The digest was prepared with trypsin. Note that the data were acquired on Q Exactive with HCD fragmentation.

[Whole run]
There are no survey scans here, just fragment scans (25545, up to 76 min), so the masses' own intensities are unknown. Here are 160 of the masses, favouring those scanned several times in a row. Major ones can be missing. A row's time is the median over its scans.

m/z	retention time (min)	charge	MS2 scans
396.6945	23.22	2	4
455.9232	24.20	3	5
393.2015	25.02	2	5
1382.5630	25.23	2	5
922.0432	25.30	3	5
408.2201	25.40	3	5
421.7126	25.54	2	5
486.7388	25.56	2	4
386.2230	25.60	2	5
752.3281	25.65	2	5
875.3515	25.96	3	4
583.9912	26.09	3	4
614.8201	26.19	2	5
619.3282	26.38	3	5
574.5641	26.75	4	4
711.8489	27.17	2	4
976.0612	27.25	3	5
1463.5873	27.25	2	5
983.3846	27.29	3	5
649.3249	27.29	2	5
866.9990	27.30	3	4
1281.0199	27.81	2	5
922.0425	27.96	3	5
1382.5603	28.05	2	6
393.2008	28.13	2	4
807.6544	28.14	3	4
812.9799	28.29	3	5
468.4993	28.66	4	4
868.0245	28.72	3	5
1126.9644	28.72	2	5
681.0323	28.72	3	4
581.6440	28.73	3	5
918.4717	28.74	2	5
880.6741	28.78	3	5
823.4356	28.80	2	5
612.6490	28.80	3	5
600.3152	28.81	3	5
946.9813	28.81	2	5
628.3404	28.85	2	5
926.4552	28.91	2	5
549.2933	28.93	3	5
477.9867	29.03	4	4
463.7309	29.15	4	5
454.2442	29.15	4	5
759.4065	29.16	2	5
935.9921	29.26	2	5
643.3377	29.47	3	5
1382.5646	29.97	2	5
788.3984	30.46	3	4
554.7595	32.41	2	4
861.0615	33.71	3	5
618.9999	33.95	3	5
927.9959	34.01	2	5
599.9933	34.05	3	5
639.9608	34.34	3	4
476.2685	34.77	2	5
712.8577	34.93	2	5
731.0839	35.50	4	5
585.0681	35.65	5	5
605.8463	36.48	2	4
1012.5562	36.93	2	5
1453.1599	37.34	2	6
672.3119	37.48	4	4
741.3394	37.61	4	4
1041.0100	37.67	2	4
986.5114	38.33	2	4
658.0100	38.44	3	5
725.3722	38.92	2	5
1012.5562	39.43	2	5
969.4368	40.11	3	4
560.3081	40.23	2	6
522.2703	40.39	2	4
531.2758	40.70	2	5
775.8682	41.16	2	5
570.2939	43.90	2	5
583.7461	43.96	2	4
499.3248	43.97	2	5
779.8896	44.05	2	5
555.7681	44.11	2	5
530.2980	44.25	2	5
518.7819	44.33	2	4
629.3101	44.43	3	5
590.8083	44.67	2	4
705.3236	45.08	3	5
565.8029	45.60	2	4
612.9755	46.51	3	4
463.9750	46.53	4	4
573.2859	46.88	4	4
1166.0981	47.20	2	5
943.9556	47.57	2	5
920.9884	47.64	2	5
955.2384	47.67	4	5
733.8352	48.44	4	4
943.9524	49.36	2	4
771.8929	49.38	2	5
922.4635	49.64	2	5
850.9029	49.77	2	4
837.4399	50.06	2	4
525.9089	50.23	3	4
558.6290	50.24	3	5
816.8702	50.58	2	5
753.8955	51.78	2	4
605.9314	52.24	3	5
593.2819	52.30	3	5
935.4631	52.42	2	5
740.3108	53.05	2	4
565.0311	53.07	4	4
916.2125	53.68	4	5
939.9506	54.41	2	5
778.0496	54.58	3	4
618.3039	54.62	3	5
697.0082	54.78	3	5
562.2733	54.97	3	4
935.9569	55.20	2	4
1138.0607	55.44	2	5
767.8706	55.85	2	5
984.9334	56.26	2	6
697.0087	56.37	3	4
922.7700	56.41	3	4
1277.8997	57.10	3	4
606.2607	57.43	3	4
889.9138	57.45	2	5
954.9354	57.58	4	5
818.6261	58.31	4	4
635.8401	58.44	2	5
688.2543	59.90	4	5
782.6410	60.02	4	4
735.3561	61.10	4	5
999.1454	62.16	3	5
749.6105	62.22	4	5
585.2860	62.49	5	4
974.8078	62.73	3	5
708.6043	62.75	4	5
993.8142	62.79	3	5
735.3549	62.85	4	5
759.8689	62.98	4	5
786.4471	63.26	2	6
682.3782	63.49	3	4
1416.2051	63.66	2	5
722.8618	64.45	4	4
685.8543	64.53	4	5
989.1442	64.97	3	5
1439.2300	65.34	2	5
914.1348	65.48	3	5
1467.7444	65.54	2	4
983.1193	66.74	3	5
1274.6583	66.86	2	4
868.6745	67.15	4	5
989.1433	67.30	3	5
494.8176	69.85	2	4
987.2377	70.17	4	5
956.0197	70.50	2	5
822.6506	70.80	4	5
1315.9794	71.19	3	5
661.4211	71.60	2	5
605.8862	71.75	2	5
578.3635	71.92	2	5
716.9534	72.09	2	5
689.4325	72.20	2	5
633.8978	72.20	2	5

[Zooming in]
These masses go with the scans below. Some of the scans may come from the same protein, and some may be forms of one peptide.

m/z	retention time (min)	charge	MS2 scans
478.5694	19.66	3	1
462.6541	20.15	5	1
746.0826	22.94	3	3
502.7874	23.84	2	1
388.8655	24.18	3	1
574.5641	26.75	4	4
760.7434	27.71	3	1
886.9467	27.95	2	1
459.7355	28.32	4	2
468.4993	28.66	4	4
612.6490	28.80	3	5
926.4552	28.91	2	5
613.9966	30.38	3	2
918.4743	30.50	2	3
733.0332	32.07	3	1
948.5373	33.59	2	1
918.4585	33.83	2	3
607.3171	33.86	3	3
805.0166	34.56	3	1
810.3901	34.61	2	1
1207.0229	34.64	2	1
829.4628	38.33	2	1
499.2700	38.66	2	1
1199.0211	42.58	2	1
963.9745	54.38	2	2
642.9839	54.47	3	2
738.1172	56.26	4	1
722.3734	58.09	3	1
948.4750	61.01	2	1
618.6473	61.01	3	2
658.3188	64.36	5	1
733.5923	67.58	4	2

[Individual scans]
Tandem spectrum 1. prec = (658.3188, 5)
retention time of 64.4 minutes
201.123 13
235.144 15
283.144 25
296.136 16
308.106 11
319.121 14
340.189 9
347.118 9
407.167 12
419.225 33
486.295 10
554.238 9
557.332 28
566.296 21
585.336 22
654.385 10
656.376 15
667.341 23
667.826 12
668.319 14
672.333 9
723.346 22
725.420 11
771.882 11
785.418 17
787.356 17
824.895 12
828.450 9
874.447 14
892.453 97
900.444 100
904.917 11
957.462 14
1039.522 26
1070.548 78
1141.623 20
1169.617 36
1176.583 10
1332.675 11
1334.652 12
What each peak is:
419.225  y5
566.296  y6 +F
667.341  y7 +T
201.123  b2 +IS
585.336  b5 +RVE
656.376  b6 +A
785.418  b7 +E
900.444  b8 +D
1070.548  b10 +LG
1169.617  b11 +V
1332.675  b12 +Y
1141.623  a11
308.106  int(C[+57.0215]F)
Proposed peptide: ISRVEAEDLGVYYC[+57.0215]FQGSHFPYTFGGGTK via the M+2 peak [0.90]

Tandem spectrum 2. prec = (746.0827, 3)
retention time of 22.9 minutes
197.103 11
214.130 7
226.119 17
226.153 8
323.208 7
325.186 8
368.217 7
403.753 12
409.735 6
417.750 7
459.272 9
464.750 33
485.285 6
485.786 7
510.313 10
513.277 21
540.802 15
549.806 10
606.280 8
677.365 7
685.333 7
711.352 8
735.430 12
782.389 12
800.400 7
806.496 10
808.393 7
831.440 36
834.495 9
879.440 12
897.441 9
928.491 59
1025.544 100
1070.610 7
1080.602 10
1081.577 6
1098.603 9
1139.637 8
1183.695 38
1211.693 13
What each peak is:
831.440  y7
928.491  y8 +P
464.750  y8^2+
1025.544  y9 +P
513.277  y9^2+
214.130  b2 +GR
510.313  b5 +PKA
735.430  b7 +PQ
368.217  b7^2+
834.495  b8 +V
417.750  b8^2+
1098.603  b10 +YT
549.806  b10^2+
1211.693  b11 +I
197.103  b2-17
1080.602  b10-18
1081.577  b10-17
540.802  b10-18^2+
806.496  a8
1070.610  a10
1183.695  a11
226.119  int(PQ)
226.153  int(PK)
323.208  int(PPK)
325.186  int(PQV)
677.365  int(PPPKEQ)
685.333  int(PKEQMA)
711.352  int(PPKEQM)
Proposed peptide: GRPKAPQVYTIPPPKEQMAK [0.90]

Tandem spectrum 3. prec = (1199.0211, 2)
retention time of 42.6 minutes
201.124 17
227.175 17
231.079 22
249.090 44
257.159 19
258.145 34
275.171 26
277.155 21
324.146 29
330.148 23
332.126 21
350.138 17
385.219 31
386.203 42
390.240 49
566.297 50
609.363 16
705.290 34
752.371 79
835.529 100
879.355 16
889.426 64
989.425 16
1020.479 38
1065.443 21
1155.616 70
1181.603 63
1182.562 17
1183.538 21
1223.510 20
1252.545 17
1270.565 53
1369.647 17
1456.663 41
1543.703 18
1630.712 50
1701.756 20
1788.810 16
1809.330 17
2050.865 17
What each peak is:
275.171  y2 +QK
566.297  y4 +YQ
752.371  y5 +W
889.426  y6 +H
1020.479  y7 +M
1183.538  y8 +Y
1270.565  y9 +S
1369.647  y10 +V
1456.663  y11 +S
1543.703  y12 +S
1630.712  y13 +S
1701.756  y14 +A
1788.810  y15 +S
201.124  b2 +VT
257.159  y2-18
258.145  y2-17
385.219  y3-18
386.203  y3-17
1252.545  y9-18
330.148  b3-18
231.079  int(TM[+15.9949]-18)
249.090  int(TM[+15.9949])
324.146  int(HW)
332.126  int(TM[+15.9949]T-18)
350.138  int(TM[+15.9949]T)
Proposed peptide: VTM[+15.9949]TC[+57.0215]SASSSVSYMHWYQQK [0.99]

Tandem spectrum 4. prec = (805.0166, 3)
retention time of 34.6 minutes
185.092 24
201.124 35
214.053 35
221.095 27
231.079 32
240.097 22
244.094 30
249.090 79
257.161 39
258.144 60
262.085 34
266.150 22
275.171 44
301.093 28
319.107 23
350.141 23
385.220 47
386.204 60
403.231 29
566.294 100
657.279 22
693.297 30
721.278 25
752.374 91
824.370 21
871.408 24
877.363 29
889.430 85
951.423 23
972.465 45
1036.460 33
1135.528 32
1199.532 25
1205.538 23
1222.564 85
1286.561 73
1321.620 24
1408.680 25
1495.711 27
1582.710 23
Relative to scan 3, the neutral mass is about 16.00 Da heavier. The peaks in common include scan 3's b2, y2, y4, y5 and y6. Shifted by that mass: scan 3's y7 to 1036.460, y8 to 1199.532, y9 to 1286.561.
What each peak is:
275.171  y2 +QK
403.231  y3 +Q
566.294  y4 +Y
752.374  y5 +W
889.430  y6 +H
1036.460  y7 +M[+15.9949]
1199.532  y8 +Y
1286.561  y9 +S
201.124  b2 +VT
257.161  y2-18
258.144  y2-17
385.220  y3-18
386.204  y3-17
972.465  y7-64
1135.528  y8-64
1222.564  y9-64
221.095  int(TM[+15.9949]-28)
231.079  int(TM[+15.9949]-18)
249.090  int(TM[+15.9949])
262.085  int(TC[+57.0215])
319.107  int(C[+57.0215]SA)
350.141  int(TM[+15.9949]T)
Proposed peptide: VTM[+15.9949]TC[+57.0215]SASSSVSYM[+15.9949]HWYQQK [0.90]

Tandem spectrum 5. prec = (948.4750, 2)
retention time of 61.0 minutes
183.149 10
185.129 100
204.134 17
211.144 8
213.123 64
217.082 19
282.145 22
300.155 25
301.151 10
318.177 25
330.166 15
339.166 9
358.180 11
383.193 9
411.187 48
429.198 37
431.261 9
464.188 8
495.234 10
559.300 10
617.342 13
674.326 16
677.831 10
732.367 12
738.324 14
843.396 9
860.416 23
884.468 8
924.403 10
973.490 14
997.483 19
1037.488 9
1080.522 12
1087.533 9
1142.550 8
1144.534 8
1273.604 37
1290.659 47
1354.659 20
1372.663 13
What each peak is:
204.134  y2 +GK
318.177  y3 +N
431.261  y4 +L
617.342  y5 +W
732.367  y6 +D
997.483  y8 +HQ
1354.659  y11 +PIM[+15.9949]
677.831  y11^2+
213.123  b2 +[+26.0157]-SV
300.155  b3 +S
429.198  b4 +E
301.151  y3-17
843.396  y7-17
1080.522  y9-64
1290.659  y11-64
282.145  b3-18
411.187  b4-18
185.129  a2
183.149  int(LP-28)
211.144  int(LP)
217.082  int(SE)
330.166  int(SEL)
358.180  int(PIM[+15.9949])
738.324  int(PIM[+15.9949]HQD)
Proposed peptide: [+26.0157]-SVSELPIM[+15.9949]HQDWLNGK [0.85]

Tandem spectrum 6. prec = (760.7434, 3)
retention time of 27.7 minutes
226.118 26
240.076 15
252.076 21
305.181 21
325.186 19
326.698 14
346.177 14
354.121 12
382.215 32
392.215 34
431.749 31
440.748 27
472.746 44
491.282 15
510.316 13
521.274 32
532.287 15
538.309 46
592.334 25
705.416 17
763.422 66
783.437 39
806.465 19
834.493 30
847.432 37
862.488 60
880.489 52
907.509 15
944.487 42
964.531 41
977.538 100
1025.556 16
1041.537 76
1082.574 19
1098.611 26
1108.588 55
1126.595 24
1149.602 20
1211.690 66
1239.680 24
What each peak is:
847.432  y7
944.487  y8 +P
472.746  y8^2+
1041.537  y9 +P
521.274  y9^2+
538.309  b5
763.422  b7 +PQ
382.215  b7^2+
862.488  b8 +V
431.749  b8^2+
1025.556  b9 +Y
1126.595  b10 +T
1239.680  b11 +I
783.437  y7-64
880.489  y8-64
440.748  y8-64^2+
977.538  y9-64
1108.588  b10-18
510.316  a5
834.493  a8
1098.611  a10
1211.690  a11
226.118  int(PQ)
325.186  int(PK[+27.9949]A)
Proposed peptide: GRPK[+27.9949]APQVYTIPPPKEQM[+15.9949]AK [0.35]

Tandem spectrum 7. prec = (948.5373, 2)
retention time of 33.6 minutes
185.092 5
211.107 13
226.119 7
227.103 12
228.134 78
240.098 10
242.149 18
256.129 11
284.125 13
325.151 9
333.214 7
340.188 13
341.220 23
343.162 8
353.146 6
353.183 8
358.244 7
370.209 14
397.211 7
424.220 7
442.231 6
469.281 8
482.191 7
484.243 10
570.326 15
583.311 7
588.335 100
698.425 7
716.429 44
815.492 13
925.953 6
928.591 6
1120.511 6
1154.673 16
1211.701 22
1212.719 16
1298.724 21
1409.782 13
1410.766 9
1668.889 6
What each peak is:
333.214  y3 +SVK
228.134  b2 +VQ
341.220  b3 +L
469.281  b4 +Q
1409.782  y14-18
1410.766  y14-17
211.107  b2-17
226.119  int(PGA)
370.209  int(QLQ)
Proposed peptide: VQLQQSGAELVK[+57.0215]PGASVK [0.35] or VQLQQSGAE[+57.0215]LVKPGASVK [0.05]
Too few site-determining ions to place the modification firmly.

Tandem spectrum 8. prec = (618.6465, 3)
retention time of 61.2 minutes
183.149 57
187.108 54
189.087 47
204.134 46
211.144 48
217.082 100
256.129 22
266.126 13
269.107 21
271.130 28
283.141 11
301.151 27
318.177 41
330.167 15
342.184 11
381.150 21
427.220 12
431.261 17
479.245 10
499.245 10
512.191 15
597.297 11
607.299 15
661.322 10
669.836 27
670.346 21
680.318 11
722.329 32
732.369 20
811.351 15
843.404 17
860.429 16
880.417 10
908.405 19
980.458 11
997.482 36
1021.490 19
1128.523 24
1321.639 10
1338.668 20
Compared with scan 5, the neutral mass is about 42.02 Da lighter. Shared peaks include scan 5's y2, y3, y4, y6 and y8.
What each peak is:
204.134  y2 +GK
318.177  y3 +N
431.261  y4 +L
732.369  y6 +DW
860.429  y7 +Q
997.482  y8 +H
499.245  y8^2+
1128.523  y9 +M
1338.668  y11 +PI
669.836  y11^2+
187.108  b2 +SV
301.151  y3-17
843.404  y7-17
980.458  y8-17
1321.639  y11-17
661.322  y11-17^2+
256.129  b3-18
183.149  int(LP-28)
189.087  int(SE-28)
211.144  int(LP)
217.082  int(SE)
266.126  int(HQ)
269.107  int(MH)
330.167  int(SEL)
342.184  int(PIM)
381.150  int(HQD)
427.220  int(SELP)
479.245  int(PIMH)
512.191  int(MHQD)
607.299  int(PIMHQ)
722.329  int(PIMHQD)
Proposed peptide: SVSELPIMHQDWLNGK [0.99]

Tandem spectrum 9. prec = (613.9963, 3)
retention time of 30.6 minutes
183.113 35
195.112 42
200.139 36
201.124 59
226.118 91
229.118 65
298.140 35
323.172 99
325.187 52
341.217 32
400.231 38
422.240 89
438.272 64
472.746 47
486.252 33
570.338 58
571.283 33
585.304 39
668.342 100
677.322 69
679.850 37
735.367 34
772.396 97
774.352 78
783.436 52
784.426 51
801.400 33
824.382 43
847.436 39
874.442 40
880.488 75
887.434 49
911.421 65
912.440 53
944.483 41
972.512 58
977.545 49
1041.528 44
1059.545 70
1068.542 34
What each peak is:
847.436  y7
944.483  y8 +P
472.746  y8^2+
1041.528  y9 +P
195.112  b2 +[+26.0157]-AP
323.172  b3 +Q
422.240  b4 +V
585.304  b5 +Y
200.139  y2-18
201.124  y2-17
783.436  y7-64
880.488  y8-64
977.545  y9-64
668.342  b6-18
325.187  int(PQV)
Proposed peptide: [+26.0157]-APQVYTIPPPKEQM[+15.9949]AK [0.40]

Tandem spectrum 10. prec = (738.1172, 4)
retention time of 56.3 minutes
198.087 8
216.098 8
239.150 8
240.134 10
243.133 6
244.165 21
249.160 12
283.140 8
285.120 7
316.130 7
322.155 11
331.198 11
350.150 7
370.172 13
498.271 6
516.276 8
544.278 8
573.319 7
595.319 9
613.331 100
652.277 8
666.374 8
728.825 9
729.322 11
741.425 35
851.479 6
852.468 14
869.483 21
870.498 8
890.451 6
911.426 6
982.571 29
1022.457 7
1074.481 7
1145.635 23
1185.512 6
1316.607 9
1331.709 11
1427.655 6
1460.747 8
What each peak is:
244.165  y2 +PK
331.198  y3 +S
516.276  y5 +GQ
613.331  y6 +P
741.425  y7 +K
869.483  y8 +Q
982.571  y9 +L
1145.635  y10 +Y
573.319  y10^2+
1331.709  y11 +W
1460.747  y12 +E
498.271  y5-18
595.319  y6-18
851.479  y8-18
285.120  b3-18
198.087  int(SQ-18)
216.098  int(SQ)
243.133  int(LE)
283.140  int(PGQ)
316.130  int(EW)
322.155  int(WY-28)
350.150  int(WY)
370.172  int(PGQS)
Proposed peptide: SSQSIVHSN[+0.9840]GNTYLEWYLQKPGQSPK [0.65] or SSQSIVHSNGN[+0.9840]TYLEWYLQKPGQSPK [0.15]
Too few site-determining ions to place the modification firmly.

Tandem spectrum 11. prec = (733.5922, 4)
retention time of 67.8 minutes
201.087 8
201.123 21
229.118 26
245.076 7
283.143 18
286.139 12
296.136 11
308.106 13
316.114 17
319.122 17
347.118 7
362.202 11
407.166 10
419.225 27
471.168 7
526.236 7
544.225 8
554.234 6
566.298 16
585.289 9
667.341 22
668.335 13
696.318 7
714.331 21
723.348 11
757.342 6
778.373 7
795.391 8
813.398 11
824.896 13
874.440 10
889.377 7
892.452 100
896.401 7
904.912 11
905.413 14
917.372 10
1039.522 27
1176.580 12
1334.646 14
What each peak is:
362.202  y4
419.225  y5 +G
566.298  y6 +F
667.341  y7 +T
229.118  b2 +VE
544.225  b5 +AED
714.331  b7 +LG
813.398  b8 +V
696.318  b7-18
795.391  b8-18
201.123  a2
286.139  int(DLG)
316.114  int(AED)
471.168  int(YC[+57.0215]F)
Proposed peptide: VEAEDLGVYYC[+57.0215]FQGSHFPYTFGGGTK via the M+2 peak [0.85]

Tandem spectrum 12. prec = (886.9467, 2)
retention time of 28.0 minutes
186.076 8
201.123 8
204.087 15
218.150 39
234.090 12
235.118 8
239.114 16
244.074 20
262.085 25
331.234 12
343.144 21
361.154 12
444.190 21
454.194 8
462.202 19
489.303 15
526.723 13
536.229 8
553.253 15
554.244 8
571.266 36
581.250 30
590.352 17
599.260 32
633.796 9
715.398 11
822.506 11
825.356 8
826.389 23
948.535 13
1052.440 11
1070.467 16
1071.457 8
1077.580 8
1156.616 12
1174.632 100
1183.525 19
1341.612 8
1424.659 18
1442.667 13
What each peak is:
218.150  y2 +AK
331.234  y3 +I
489.303  y5 +GT
590.352  y6 +T
948.535  y10
1077.580  y11 +E
1174.632  y12 +P
262.085  b2 +C[+57.0215]T
361.154  b3 +V
462.202  b4 +T
599.260  b5 +H
825.356  b7 +PE
1070.467  b10 +SGT
1341.612  b13 +LTG
1442.667  b14 +T
201.123  y2-17
1156.616  y12-18
244.074  b2-18
343.144  b3-18
444.190  b4-18
581.250  b5-18
1052.440  b10-18
526.723  b10-18^2+
633.796  b12-18^2+
1424.659  b14-18
234.090  a2
571.266  a5
235.118  int(HP)
239.114  int(TH)
Proposed peptide: C[+57.0215]TVTHPESGTLTGTIAK [0.99]

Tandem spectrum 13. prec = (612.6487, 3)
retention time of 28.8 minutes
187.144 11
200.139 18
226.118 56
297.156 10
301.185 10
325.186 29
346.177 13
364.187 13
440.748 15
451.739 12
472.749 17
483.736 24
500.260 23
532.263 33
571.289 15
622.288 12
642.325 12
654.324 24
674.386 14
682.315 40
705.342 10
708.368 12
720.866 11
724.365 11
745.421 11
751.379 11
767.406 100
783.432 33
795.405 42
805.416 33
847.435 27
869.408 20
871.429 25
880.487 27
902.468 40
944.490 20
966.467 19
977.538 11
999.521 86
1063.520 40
What each peak is:
869.408  y7
966.467  y8 +P
483.736  y8^2+
1063.520  y9 +P
532.263  y9^2+
720.866  y12^2+ +YTI
297.156  b3 +APQ
200.139  y2-18
301.185  y3-64
708.368  y6-64
805.416  y7-64
902.468  y8-64
451.739  y8-64^2+
999.521  y9-64
642.325  b6-18
Proposed peptide: APQVYTIPPPKEQM[+15.9949]AK with a sodium ion in place of a proton (+21.982 Da); the site is not settled [0.40]

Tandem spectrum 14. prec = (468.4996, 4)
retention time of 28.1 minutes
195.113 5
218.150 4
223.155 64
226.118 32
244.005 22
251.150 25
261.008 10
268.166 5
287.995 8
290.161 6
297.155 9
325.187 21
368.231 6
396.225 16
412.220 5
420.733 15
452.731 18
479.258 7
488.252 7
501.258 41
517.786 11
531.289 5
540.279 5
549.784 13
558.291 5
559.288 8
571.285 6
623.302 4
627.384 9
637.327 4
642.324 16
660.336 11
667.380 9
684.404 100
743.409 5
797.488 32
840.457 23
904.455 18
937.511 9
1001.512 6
What each peak is:
218.150  y2 +AK
904.455  y7
452.731  y7^2+
1001.512  y8 +P
501.258  y8^2+
549.784  y9^2+ +P
297.155  b3 +APQ
396.225  b4 +V
559.288  b5 +Y
660.336  b6 +T
558.291  y5-64
743.409  y6-64
840.457  y7-64
420.733  y7-64^2+
937.511  y8-64
517.786  y9-64^2+
642.324  b6-18
368.231  a4
531.289  a5
325.187  int(PQV)
412.220  int(PK[+57.0215]E)
488.252  int(PQVY)
540.279  int(PK[+57.0215]EQ)
637.327  int(PPK[+57.0215]EQ)
Proposed peptide: APQVYTIPPPK[+57.0215]EQM[+15.9949]AK [0.60] or APQVYTIPPPKE[+57.0215]QM[+15.9949]AK [0.10]
Too few site-determining ions to place the modification firmly.

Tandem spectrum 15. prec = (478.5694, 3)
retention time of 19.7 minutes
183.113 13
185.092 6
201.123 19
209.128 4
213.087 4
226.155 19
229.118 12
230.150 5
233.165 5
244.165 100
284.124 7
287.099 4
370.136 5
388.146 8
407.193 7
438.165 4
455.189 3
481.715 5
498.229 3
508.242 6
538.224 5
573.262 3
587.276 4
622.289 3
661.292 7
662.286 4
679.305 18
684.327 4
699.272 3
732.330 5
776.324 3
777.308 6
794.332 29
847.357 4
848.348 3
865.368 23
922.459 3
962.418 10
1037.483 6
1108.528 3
What each peak is:
244.165  y2 +PK
922.459  y8
1037.483  y9 +S[+27.9949]
1108.528  y10 +A
229.118  b2 +ID
226.155  y2-18
201.123  a2
284.124  int(DPA)
287.099  int(S[+27.9949]GN)
388.146  int(S[+27.9949]GNT)
407.193  int(KYD)
455.189  int(PAS[+27.9949]GN)
508.242  int(TKYD)
Proposed peptide: IDPAS[+27.9949]GNTKYDPK [0.30] or IDPASGNTK[+27.9949]YDPK [0.05]
Too few site-determining ions to place the modification firmly.

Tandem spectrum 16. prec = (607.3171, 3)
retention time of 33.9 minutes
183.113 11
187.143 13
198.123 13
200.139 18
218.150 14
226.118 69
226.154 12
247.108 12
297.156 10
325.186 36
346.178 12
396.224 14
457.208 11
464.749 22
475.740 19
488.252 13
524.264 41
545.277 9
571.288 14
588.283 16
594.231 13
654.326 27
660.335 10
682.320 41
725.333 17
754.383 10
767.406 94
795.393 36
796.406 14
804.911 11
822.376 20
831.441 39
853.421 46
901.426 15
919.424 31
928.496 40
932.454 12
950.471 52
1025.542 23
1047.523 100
What each peak is:
218.150  y2 +AK
853.421  y7
950.471  y8 +P
475.740  y8^2+
1047.523  y9 +P
524.264  y9^2+
297.156  b3 +APQ
396.224  b4 +V
660.335  b6 +YT
200.139  y2-18
932.454  y8-18
325.186  int(PQV)
488.252  int(PQVY)
571.288  int(PPPKE[+21.9819])
Proposed peptide: APQVYTIPPPKEQMAK with a sodium ion in place of a proton (+21.982 Da) (unlocalised) [0.40]

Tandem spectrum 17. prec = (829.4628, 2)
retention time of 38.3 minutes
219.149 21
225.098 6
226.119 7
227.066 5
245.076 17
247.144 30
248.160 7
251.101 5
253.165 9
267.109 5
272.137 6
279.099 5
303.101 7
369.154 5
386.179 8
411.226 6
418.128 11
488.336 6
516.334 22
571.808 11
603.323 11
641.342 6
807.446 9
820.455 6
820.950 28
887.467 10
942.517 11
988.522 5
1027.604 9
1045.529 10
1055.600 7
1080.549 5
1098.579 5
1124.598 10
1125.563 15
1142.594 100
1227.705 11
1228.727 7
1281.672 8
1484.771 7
What each peak is:
603.323  y5
887.467  y8 +GNI
988.522  y9 +T
1045.529  y10 +G
1142.594  y11 +P
571.808  y11^2+
247.144  b2 +VF
516.334  b4 +LR
942.517  b9
1055.600  b10 +I
272.137  y2-17
386.179  y3-17
1124.598  y11-18
1125.563  y11-17
1281.672  y12-17
641.342  y12-17^2+
219.149  a2
488.336  a4
1027.604  a10
820.455  prec-18^2+
820.950  prec-17^2+
Proposed peptide: VFLRPGTGNISINNR [0.99]

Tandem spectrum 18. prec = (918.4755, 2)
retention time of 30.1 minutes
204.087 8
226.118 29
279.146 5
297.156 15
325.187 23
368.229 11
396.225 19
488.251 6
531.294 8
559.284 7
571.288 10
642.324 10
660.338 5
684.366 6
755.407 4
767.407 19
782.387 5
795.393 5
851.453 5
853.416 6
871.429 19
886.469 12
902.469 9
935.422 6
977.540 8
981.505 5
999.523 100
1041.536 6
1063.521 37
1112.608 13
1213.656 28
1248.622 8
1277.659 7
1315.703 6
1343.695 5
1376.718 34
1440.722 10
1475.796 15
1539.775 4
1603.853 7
What each peak is:
1063.521  y9
1277.659  y11 +TI
1440.722  y12 +Y
1539.775  y13 +V
297.156  b3 +APQ
396.225  b4 +V
559.284  b5 +Y
660.338  b6 +T
1343.695  b12
902.469  y8-64
999.523  y9-64
1112.608  y10-64
1213.656  y11-64
1376.718  y12-64
1475.796  y13-64
1603.853  y14-64
279.146  b3-18
642.324  b6-18
755.407  b7-18
368.229  a4
531.294  a5
1315.703  a12
886.469  prec-64^2+
325.187  int(PQV)
488.251  int(PQVY)
571.288  int(PPPKE[+21.9819])
Proposed peptide: APQVYTIPPPKEQM[+15.9949]AK, carrying a sodium ion in place of a proton (+21.982 Da) at an undetermined site [0.40]

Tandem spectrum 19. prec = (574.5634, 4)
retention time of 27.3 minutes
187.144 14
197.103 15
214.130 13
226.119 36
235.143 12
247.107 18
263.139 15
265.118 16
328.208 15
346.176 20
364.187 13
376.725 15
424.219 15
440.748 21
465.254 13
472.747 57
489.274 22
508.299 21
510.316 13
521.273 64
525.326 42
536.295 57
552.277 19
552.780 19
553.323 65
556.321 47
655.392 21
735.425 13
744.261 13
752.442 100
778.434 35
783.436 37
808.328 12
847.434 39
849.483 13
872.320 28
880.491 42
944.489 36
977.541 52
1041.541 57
What each peak is:
847.434  y7
424.219  y7^2+
944.489  y8 +P
472.747  y8^2+
1041.541  y9 +P
521.273  y9^2+
214.130  b2 +GR
553.323  b5 +PK[+43.0058]A
778.434  b7 +PQ
783.436  y7-64
880.491  y8-64
440.748  y8-64^2+
977.541  y9-64
489.274  y9-64^2+
197.103  b2-17
465.254  b4-17
536.295  b5-17
525.326  a5
346.176  int(VYT-18)
364.187  int(VYT)
Proposed peptide: GRPK[+43.0058]APQVYTIPPPKEQM[+15.9949]AK [0.35]

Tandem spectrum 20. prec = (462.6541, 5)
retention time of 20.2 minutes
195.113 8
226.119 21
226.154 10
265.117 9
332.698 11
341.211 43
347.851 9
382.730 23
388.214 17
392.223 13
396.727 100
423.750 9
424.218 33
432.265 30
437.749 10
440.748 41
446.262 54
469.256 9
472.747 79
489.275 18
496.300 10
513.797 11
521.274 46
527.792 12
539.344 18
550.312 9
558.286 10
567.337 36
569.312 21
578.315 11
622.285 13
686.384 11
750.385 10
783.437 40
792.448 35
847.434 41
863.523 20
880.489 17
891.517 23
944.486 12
What each peak is:
622.285  y5
750.385  y6 +K
847.434  y7 +P
424.218  y7^2+
944.486  y8 +P
472.747  y8^2+
521.274  y9^2+ +P
347.851  y9^3+
496.300  b4
567.337  b5 +A
332.698  b6^2+ +P
792.448  b7 +Q
396.727  b7^2+
891.517  b8 +V
446.262  b8^2+
527.792  b9^2+ +Y
578.315  b10^2+ +T
558.286  y5-64
686.384  y6-64
783.437  y7-64
392.223  y7-64^2+
880.489  y8-64
440.748  y8-64^2+
489.275  y9-64^2+
550.312  b5-17
388.214  b7-17^2+
437.749  b8-17^2+
569.312  b10-18^2+
539.344  a5
863.523  a8
195.113  int(PP)
226.119  int(PQ)
226.154  int(PK)
265.117  int(YT)
Proposed peptide: [+57.0215]-GRPKAPQVYTIPPPKEQM[+15.9949]AK [0.40] or GRPK[+57.0215]APQVYTIPPPKEQM[+15.9949]AK [0.35]
Too few site-determining ions to place the modification firmly.

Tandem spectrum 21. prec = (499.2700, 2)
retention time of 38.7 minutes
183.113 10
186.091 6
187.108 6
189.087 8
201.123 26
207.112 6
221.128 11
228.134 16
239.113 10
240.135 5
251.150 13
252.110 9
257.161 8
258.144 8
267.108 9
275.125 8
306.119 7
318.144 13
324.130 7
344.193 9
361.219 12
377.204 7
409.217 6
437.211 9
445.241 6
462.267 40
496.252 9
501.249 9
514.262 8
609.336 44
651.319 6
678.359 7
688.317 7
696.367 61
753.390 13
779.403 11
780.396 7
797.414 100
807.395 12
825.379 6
What each peak is:
361.219  y3 +SVR
462.267  y4 +T
609.336  y5 +F
696.367  y6 +S
797.414  y7 +T
201.123  b2 +SL
257.161  y2-17
344.193  y3-17
445.241  y4-17
678.359  y6-18
779.403  y7-18
183.113  b2-18
187.108  int(SV)
189.087  int(TS)
Proposed peptide: SLTSFTSVR [0.99]
From: Inactive rhomboid protein 2 (RHBDF2, Q6PJF5)

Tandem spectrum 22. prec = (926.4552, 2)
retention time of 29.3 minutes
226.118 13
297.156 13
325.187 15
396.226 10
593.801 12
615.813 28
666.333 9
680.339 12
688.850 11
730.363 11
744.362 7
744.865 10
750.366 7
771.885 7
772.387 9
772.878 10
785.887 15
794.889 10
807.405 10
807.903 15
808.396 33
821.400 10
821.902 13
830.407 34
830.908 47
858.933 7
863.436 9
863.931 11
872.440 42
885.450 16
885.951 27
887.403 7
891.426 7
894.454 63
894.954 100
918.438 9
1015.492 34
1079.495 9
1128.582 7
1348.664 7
What each peak is:
1079.495  y9
297.156  b3 +APQ
396.226  b4 +V
680.339  b12^2+
744.362  b13^2+ +Q
918.438  y8-64
1015.492  y9-64
1128.582  y10-64
894.454  prec-64^2+
744.865  b13^2+ isotope
894.954  prec-64^2+ isotope
Proposed peptide: APQVYTIPPPKEQM[+15.9949]AK and a calcium ion in place of two protons (+37.947 Da), position not fixed by the fragments [0.40]

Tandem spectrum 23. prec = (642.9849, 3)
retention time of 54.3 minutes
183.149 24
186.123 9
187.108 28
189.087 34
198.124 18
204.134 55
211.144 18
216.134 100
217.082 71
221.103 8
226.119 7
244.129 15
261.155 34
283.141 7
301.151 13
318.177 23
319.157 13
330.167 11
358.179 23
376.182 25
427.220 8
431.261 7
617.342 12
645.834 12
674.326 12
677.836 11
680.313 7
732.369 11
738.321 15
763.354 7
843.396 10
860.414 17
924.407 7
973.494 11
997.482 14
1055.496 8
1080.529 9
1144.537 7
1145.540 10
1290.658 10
Compared with scan 5, this peptide measures about 31.00 Da heavier. Recurring here: scan 5's y2, y3, y4, y5, y6, y8 and y11^2+.
What each peak is:
204.134  y2 +GK
318.177  y3 +N
431.261  y4 +L
216.134  y4^2+
617.342  y5 +W
732.369  y6 +D
997.482  y8 +HQ
677.836  y11^2+ +PIM[+15.9949]
244.129  b2 +[+57.0215]-SV
186.123  y2-18
187.108  y2-17
301.151  y3-17
358.179  y6-17^2+
843.396  y7-17
1080.529  y9-64
1290.658  y11-64
645.834  y11-64^2+
226.119  b2-18
183.149  int(LP-28)
189.087  int(SE-28)
211.144  int(LP)
217.082  int(SE)
330.167  int(SEL)
427.220  int(SELP)
738.321  int(PIM[+15.9949]HQD)
Proposed peptide: [+57.0215]-SVSELPIM[+15.9949]HQDWLNGK [0.70]

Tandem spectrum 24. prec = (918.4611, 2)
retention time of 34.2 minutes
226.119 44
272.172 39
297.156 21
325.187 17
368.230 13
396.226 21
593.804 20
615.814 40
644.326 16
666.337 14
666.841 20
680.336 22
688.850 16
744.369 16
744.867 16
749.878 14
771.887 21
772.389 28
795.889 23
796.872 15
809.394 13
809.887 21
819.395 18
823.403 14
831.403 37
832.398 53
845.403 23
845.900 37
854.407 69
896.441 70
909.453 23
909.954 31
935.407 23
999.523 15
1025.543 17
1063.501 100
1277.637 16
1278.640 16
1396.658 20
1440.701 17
What each peak is:
1063.501  y9
1277.637  y11 +TI
1440.701  y12 +Y
297.156  b3 +APQ
396.226  b4 +V
680.336  b12^2+
744.369  b13^2+ +Q
809.887  b14^2+ +M
845.403  b15^2+ +A
368.230  a4
909.453  prec-18^2+
909.954  prec-17^2+
325.187  int(PQV)
744.867  b13^2+ isotope
845.900  b15^2+ isotope
1278.640  y11 isotope
Proposed peptide: APQVYTIPPPKEQMAK and a potassium ion in place of a proton (+37.956 Da), position not fixed by the fragments [0.90]

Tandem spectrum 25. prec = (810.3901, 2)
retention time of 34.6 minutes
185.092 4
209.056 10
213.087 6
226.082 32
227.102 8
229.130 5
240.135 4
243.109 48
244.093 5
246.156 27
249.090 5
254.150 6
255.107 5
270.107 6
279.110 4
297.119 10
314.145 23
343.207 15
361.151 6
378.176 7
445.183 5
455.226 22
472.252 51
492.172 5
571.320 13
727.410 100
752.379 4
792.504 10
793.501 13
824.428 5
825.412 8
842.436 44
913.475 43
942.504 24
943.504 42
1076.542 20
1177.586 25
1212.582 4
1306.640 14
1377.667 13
What each peak is:
246.156  y2 +AR
472.252  y4 +PE
571.320  y5 +V
727.410  y7 +GV
842.436  y8 +N[+0.9840]
913.475  y9 +A
1076.542  y10 +Y
1177.586  y11 +T
1306.640  y12 +E
1377.667  y13 +A
243.109  b2 +NQ
314.145  b3 +A
229.130  y2-17
455.226  y4-17
824.428  y8-18
825.412  y8-17
226.082  b2-17
297.119  b3-17
227.102  int(PE)
244.093  int(AN[+0.9840]G)
Proposed peptide: NQAETYAN[+0.9840]GVVPEAR [0.99]

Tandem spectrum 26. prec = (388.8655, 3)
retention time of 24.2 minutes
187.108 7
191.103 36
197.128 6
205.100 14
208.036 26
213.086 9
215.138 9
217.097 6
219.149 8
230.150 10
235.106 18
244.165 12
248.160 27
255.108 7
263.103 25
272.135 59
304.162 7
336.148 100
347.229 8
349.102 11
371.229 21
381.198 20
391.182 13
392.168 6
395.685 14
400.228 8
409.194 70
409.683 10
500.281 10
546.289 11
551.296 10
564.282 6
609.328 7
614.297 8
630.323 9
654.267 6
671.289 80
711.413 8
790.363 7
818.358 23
What each peak is:
248.160  y2 +TK
347.229  y3 +V
609.328  y5 +DF
272.135  b2 +RD
409.194  b3 +H
205.100  b3^2+
671.289  b5 +FD
336.148  b5^2+
818.358  b6 +F
409.683  b6^2+
230.150  y2-18
255.108  b2-17
391.182  b3-18
392.168  b3-17
654.267  b5-17
381.198  a3
790.363  a6
235.106  int(FD-28)
263.103  int(FD)
Proposed peptide: RDHFDFVTK [0.99]

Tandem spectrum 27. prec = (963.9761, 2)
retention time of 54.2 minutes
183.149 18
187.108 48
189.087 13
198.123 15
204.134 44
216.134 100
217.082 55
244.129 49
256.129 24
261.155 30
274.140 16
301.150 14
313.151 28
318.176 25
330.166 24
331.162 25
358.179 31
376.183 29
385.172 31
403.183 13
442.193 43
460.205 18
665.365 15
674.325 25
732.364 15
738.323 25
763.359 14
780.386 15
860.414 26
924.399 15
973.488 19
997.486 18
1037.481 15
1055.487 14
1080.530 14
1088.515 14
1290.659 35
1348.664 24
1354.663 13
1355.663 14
Compared with scan 5, this peptide measures about 31.00 Da heavier. The peaks in common include that scan's y2, y3, y6, y8 and y11. Shifted by that mass: scan 5's b2 to 244.129, b3 to 331.162, b4 to 460.205.
What each peak is:
204.134  y2 +GK
318.176  y3 +N
732.364  y6 +DWL
997.486  y8 +HQ
1354.663  y11 +PIM[+15.9949]
244.129  b2 +[+57.0215]-SV
331.162  b3 +S
460.205  b4 +E
187.108  y2-17
301.150  y3-17
1290.659  y11-64
313.151  b3-18
442.193  b4-18
216.134  a2
189.087  int(SE-28)
217.082  int(SE)
330.166  int(SEL)
358.179  int(PIM[+15.9949])
738.323  int(PIM[+15.9949]HQD)
1355.663  y11 isotope
Proposed peptide: [+57.0215]-SVSELPIM[+15.9949]HQDWLNGK [0.65] or SVSE[+57.0215]LPIM[+15.9949]HQDWLNGK [0.05]
Too few site-determining ions to place the modification firmly.

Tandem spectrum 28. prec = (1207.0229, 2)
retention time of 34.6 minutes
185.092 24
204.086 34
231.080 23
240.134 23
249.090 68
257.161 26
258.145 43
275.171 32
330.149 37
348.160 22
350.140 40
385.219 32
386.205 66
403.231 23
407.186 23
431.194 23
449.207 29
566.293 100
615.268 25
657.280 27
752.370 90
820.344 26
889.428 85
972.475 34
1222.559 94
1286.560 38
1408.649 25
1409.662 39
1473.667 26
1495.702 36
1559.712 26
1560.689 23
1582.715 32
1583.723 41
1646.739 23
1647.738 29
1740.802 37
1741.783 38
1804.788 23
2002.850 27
The same neutral mass as scan 4, in a different charge state and at about the same time. Recurring here: scan 4's y2, y3, y4, y5, y6 and y9.
What each peak is:
275.171  y2 +QK
403.231  y3 +Q
566.293  y4 +Y
752.370  y5 +W
889.428  y6 +H
1286.560  y9 +SYM[+15.9949]
1559.712  y12 +SSV
1646.739  y13 +S
1804.788  y15 +SA
348.160  b3 +VTM[+15.9949]
449.207  b4 +T
257.161  y2-18
258.145  y2-17
385.219  y3-18
386.205  y3-17
972.475  y7-64
1222.559  y9-64
1495.702  y12-64
1740.802  y15-64
330.149  b3-18
431.194  b4-18
231.080  int(TM[+15.9949]-18)
249.090  int(TM[+15.9949])
350.140  int(TM[+15.9949]T)
615.268  int(HWYQ)
1647.738  y13 isotope
Proposed peptide: VTM[+15.9949]TC[+57.0215]SASSSVSYM[+15.9949]HWYQQK [0.99]

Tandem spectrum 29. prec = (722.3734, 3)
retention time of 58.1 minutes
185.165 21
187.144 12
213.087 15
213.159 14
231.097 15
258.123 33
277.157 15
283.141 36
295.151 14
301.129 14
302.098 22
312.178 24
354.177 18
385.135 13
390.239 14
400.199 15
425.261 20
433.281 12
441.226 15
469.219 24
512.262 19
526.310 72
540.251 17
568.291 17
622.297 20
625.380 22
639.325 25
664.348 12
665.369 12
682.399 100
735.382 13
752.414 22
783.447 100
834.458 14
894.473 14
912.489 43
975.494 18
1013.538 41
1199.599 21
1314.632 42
What each peak is:
312.178  y2 +HR
425.261  y3 +L
526.310  y4 +T
625.380  y5 +V
682.399  y6 +G
783.447  y7 +T
912.489  y8 +E
1013.538  y9 +T
1199.599  y11 +GE
1314.632  y12 +N[+0.9840]
354.177  b4
540.251  b5 +W
639.325  b6 +V
752.414  b7 +L
295.151  y2-17
665.369  y6-17
894.473  y8-18
622.297  b6-17
735.382  b7-17
834.458  b8-17
512.262  a5
185.165  int(VL-28)
213.087  int(ET-18)
213.159  int(VL)
231.097  int(ET)
283.141  int(PAN)
301.129  int(NW)
302.098  int(N[+0.9840]GE)
400.199  int(NWV)
469.219  int(PANW)
568.291  int(PANWV)
Proposed peptide: APANWVLVN[+0.9840]GETETGVTLHR [0.98]

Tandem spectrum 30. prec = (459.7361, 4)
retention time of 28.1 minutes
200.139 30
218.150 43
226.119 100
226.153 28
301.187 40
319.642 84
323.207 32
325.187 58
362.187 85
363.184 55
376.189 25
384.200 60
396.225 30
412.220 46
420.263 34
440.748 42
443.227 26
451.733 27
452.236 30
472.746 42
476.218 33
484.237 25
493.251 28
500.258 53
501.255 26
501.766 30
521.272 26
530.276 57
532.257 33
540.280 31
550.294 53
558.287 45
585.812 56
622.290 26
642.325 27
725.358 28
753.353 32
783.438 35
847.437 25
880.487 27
What each peak is: none made
Proposed peptide: not identified

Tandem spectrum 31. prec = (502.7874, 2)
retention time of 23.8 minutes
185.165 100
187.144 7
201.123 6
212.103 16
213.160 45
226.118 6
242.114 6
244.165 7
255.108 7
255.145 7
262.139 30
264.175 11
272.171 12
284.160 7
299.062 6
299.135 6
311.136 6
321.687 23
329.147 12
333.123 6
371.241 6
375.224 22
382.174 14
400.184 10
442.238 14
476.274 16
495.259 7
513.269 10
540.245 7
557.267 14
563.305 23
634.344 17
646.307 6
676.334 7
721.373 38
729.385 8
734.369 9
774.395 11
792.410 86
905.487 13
What each peak is:
262.139  y2 +DK
375.224  y3 +L
476.274  y4 +T
563.305  y5 +S
634.344  y6 +A
721.373  y7 +S
792.410  y8 +A
905.487  y9 +L
213.160  b2 +VL
774.395  y8-18
185.165  a2
Proposed peptide: VLASASTLDK [0.99]

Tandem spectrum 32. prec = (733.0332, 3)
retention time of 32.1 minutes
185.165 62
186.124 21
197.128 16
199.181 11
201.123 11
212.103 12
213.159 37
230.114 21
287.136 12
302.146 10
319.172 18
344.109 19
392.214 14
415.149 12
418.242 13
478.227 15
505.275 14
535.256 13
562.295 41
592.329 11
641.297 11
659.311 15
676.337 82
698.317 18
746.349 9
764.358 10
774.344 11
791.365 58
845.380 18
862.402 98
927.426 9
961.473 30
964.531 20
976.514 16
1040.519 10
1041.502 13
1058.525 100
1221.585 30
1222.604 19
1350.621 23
What each peak is:
319.172  y3 +SGR
418.242  y4 +V
505.275  y5 +S
562.295  y6 +G
676.337  y7 +N
791.365  y8 +D
862.402  y9 +A
961.473  y10 +V
1058.525  y11 +P
1221.585  y12 +Y
1350.621  y13 +E
213.159  b2 +IV
976.514  b9
302.146  y3-17
659.311  y7-17
774.344  y8-17
845.380  y9-17
1040.519  y11-18
1041.502  y11-17
185.165  a2
186.124  int(GK)
197.128  int(PV)
201.123  int(VT)
212.103  int(TQ-18)
230.114  int(TQ)
287.136  int(TQG)
478.227  int(YGKE)
Proposed peptide: IVTQGYGKEYPVADNGSVSGR [0.99]

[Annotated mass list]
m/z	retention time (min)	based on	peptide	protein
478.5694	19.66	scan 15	IDPAS[+27.9949]GNTKYDPK (only a guess)	-
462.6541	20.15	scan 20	[+57.0215]-GRPKAPQVYTIPPPKEQM[+15.9949]AK (only a guess)	-
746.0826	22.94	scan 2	GRPKAPQVYTIPPPKEQMAK	-
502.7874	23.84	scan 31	VLASASTLDK	-
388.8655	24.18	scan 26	RDHFDFVTK	-
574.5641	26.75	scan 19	GRPK[+43.0058]APQVYTIPPPKEQM[+15.9949]AK (only a guess)	-
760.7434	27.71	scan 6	GRPK[+27.9949]APQVYTIPPPKEQM[+15.9949]AK (only a guess)	-
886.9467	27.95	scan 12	C[+57.0215]TVTHPESGTLTGTIAK	-
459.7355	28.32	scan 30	unknown	-
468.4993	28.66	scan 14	APQVYTIPPPK[+57.0215]EQM[+15.9949]AK (uncertain)	-
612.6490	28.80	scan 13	APQVYTIPPPKEQM[+15.9949]AK + a sodium ion in place of a proton (+21.982 Da) (site open) (only a guess)	-
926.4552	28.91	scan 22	APQVYTIPPPKEQM[+15.9949]AK plus a calcium ion in place of two protons (+37.947 Da), site not determined (only a guess)	-
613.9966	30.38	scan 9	[+26.0157]-APQVYTIPPPKEQM[+15.9949]AK (only a guess)	-
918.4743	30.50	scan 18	APQVYTIPPPKEQM[+15.9949]AK + a sodium ion in place of a proton (+21.982 Da) (site open) (only a guess)	-
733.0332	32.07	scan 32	IVTQGYGKEYPVADNGSVSGR	-
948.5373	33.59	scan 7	VQLQQSGAELVK[+57.0215]PGASVK (only a guess)	-
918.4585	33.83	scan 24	APQVYTIPPPKEQMAK, carrying a potassium ion in place of a proton (+37.956 Da) at an undetermined site	-
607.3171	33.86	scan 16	APQVYTIPPPKEQMAK + a sodium ion in place of a proton (+21.982 Da) (site open) (only a guess)	-
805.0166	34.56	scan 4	VTM[+15.9949]TC[+57.0215]SASSSVSYM[+15.9949]HWYQQK	-
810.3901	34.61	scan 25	NQAETYAN[+0.9840]GVVPEAR	-
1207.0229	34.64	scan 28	VTM[+15.9949]TC[+57.0215]SASSSVSYM[+15.9949]HWYQQK	-
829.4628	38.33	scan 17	VFLRPGTGNISINNR	-
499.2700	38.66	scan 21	SLTSFTSVR	RHBDF2
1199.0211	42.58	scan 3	VTM[+15.9949]TC[+57.0215]SASSSVSYMHWYQQK	-
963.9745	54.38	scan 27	[+57.0215]-SVSELPIM[+15.9949]HQDWLNGK (uncertain)	-
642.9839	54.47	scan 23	[+57.0215]-SVSELPIM[+15.9949]HQDWLNGK (uncertain)	-
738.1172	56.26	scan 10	SSQSIVHSN[+0.9840]GNTYLEWYLQKPGQSPK (uncertain)	-
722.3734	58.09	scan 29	APANWVLVN[+0.9840]GETETGVTLHR	-
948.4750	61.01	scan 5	[+26.0157]-SVSELPIM[+15.9949]HQDWLNGK	-
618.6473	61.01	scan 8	SVSELPIMHQDWLNGK	-
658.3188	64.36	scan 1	ISRVEAEDLGVYYC[+57.0215]FQGSHFPYTFGGGTK via the M+2 peak	-
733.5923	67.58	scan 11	VEAEDLGVYYC[+57.0215]FQGSHFPYTFGGGTK via the M+2 peak	-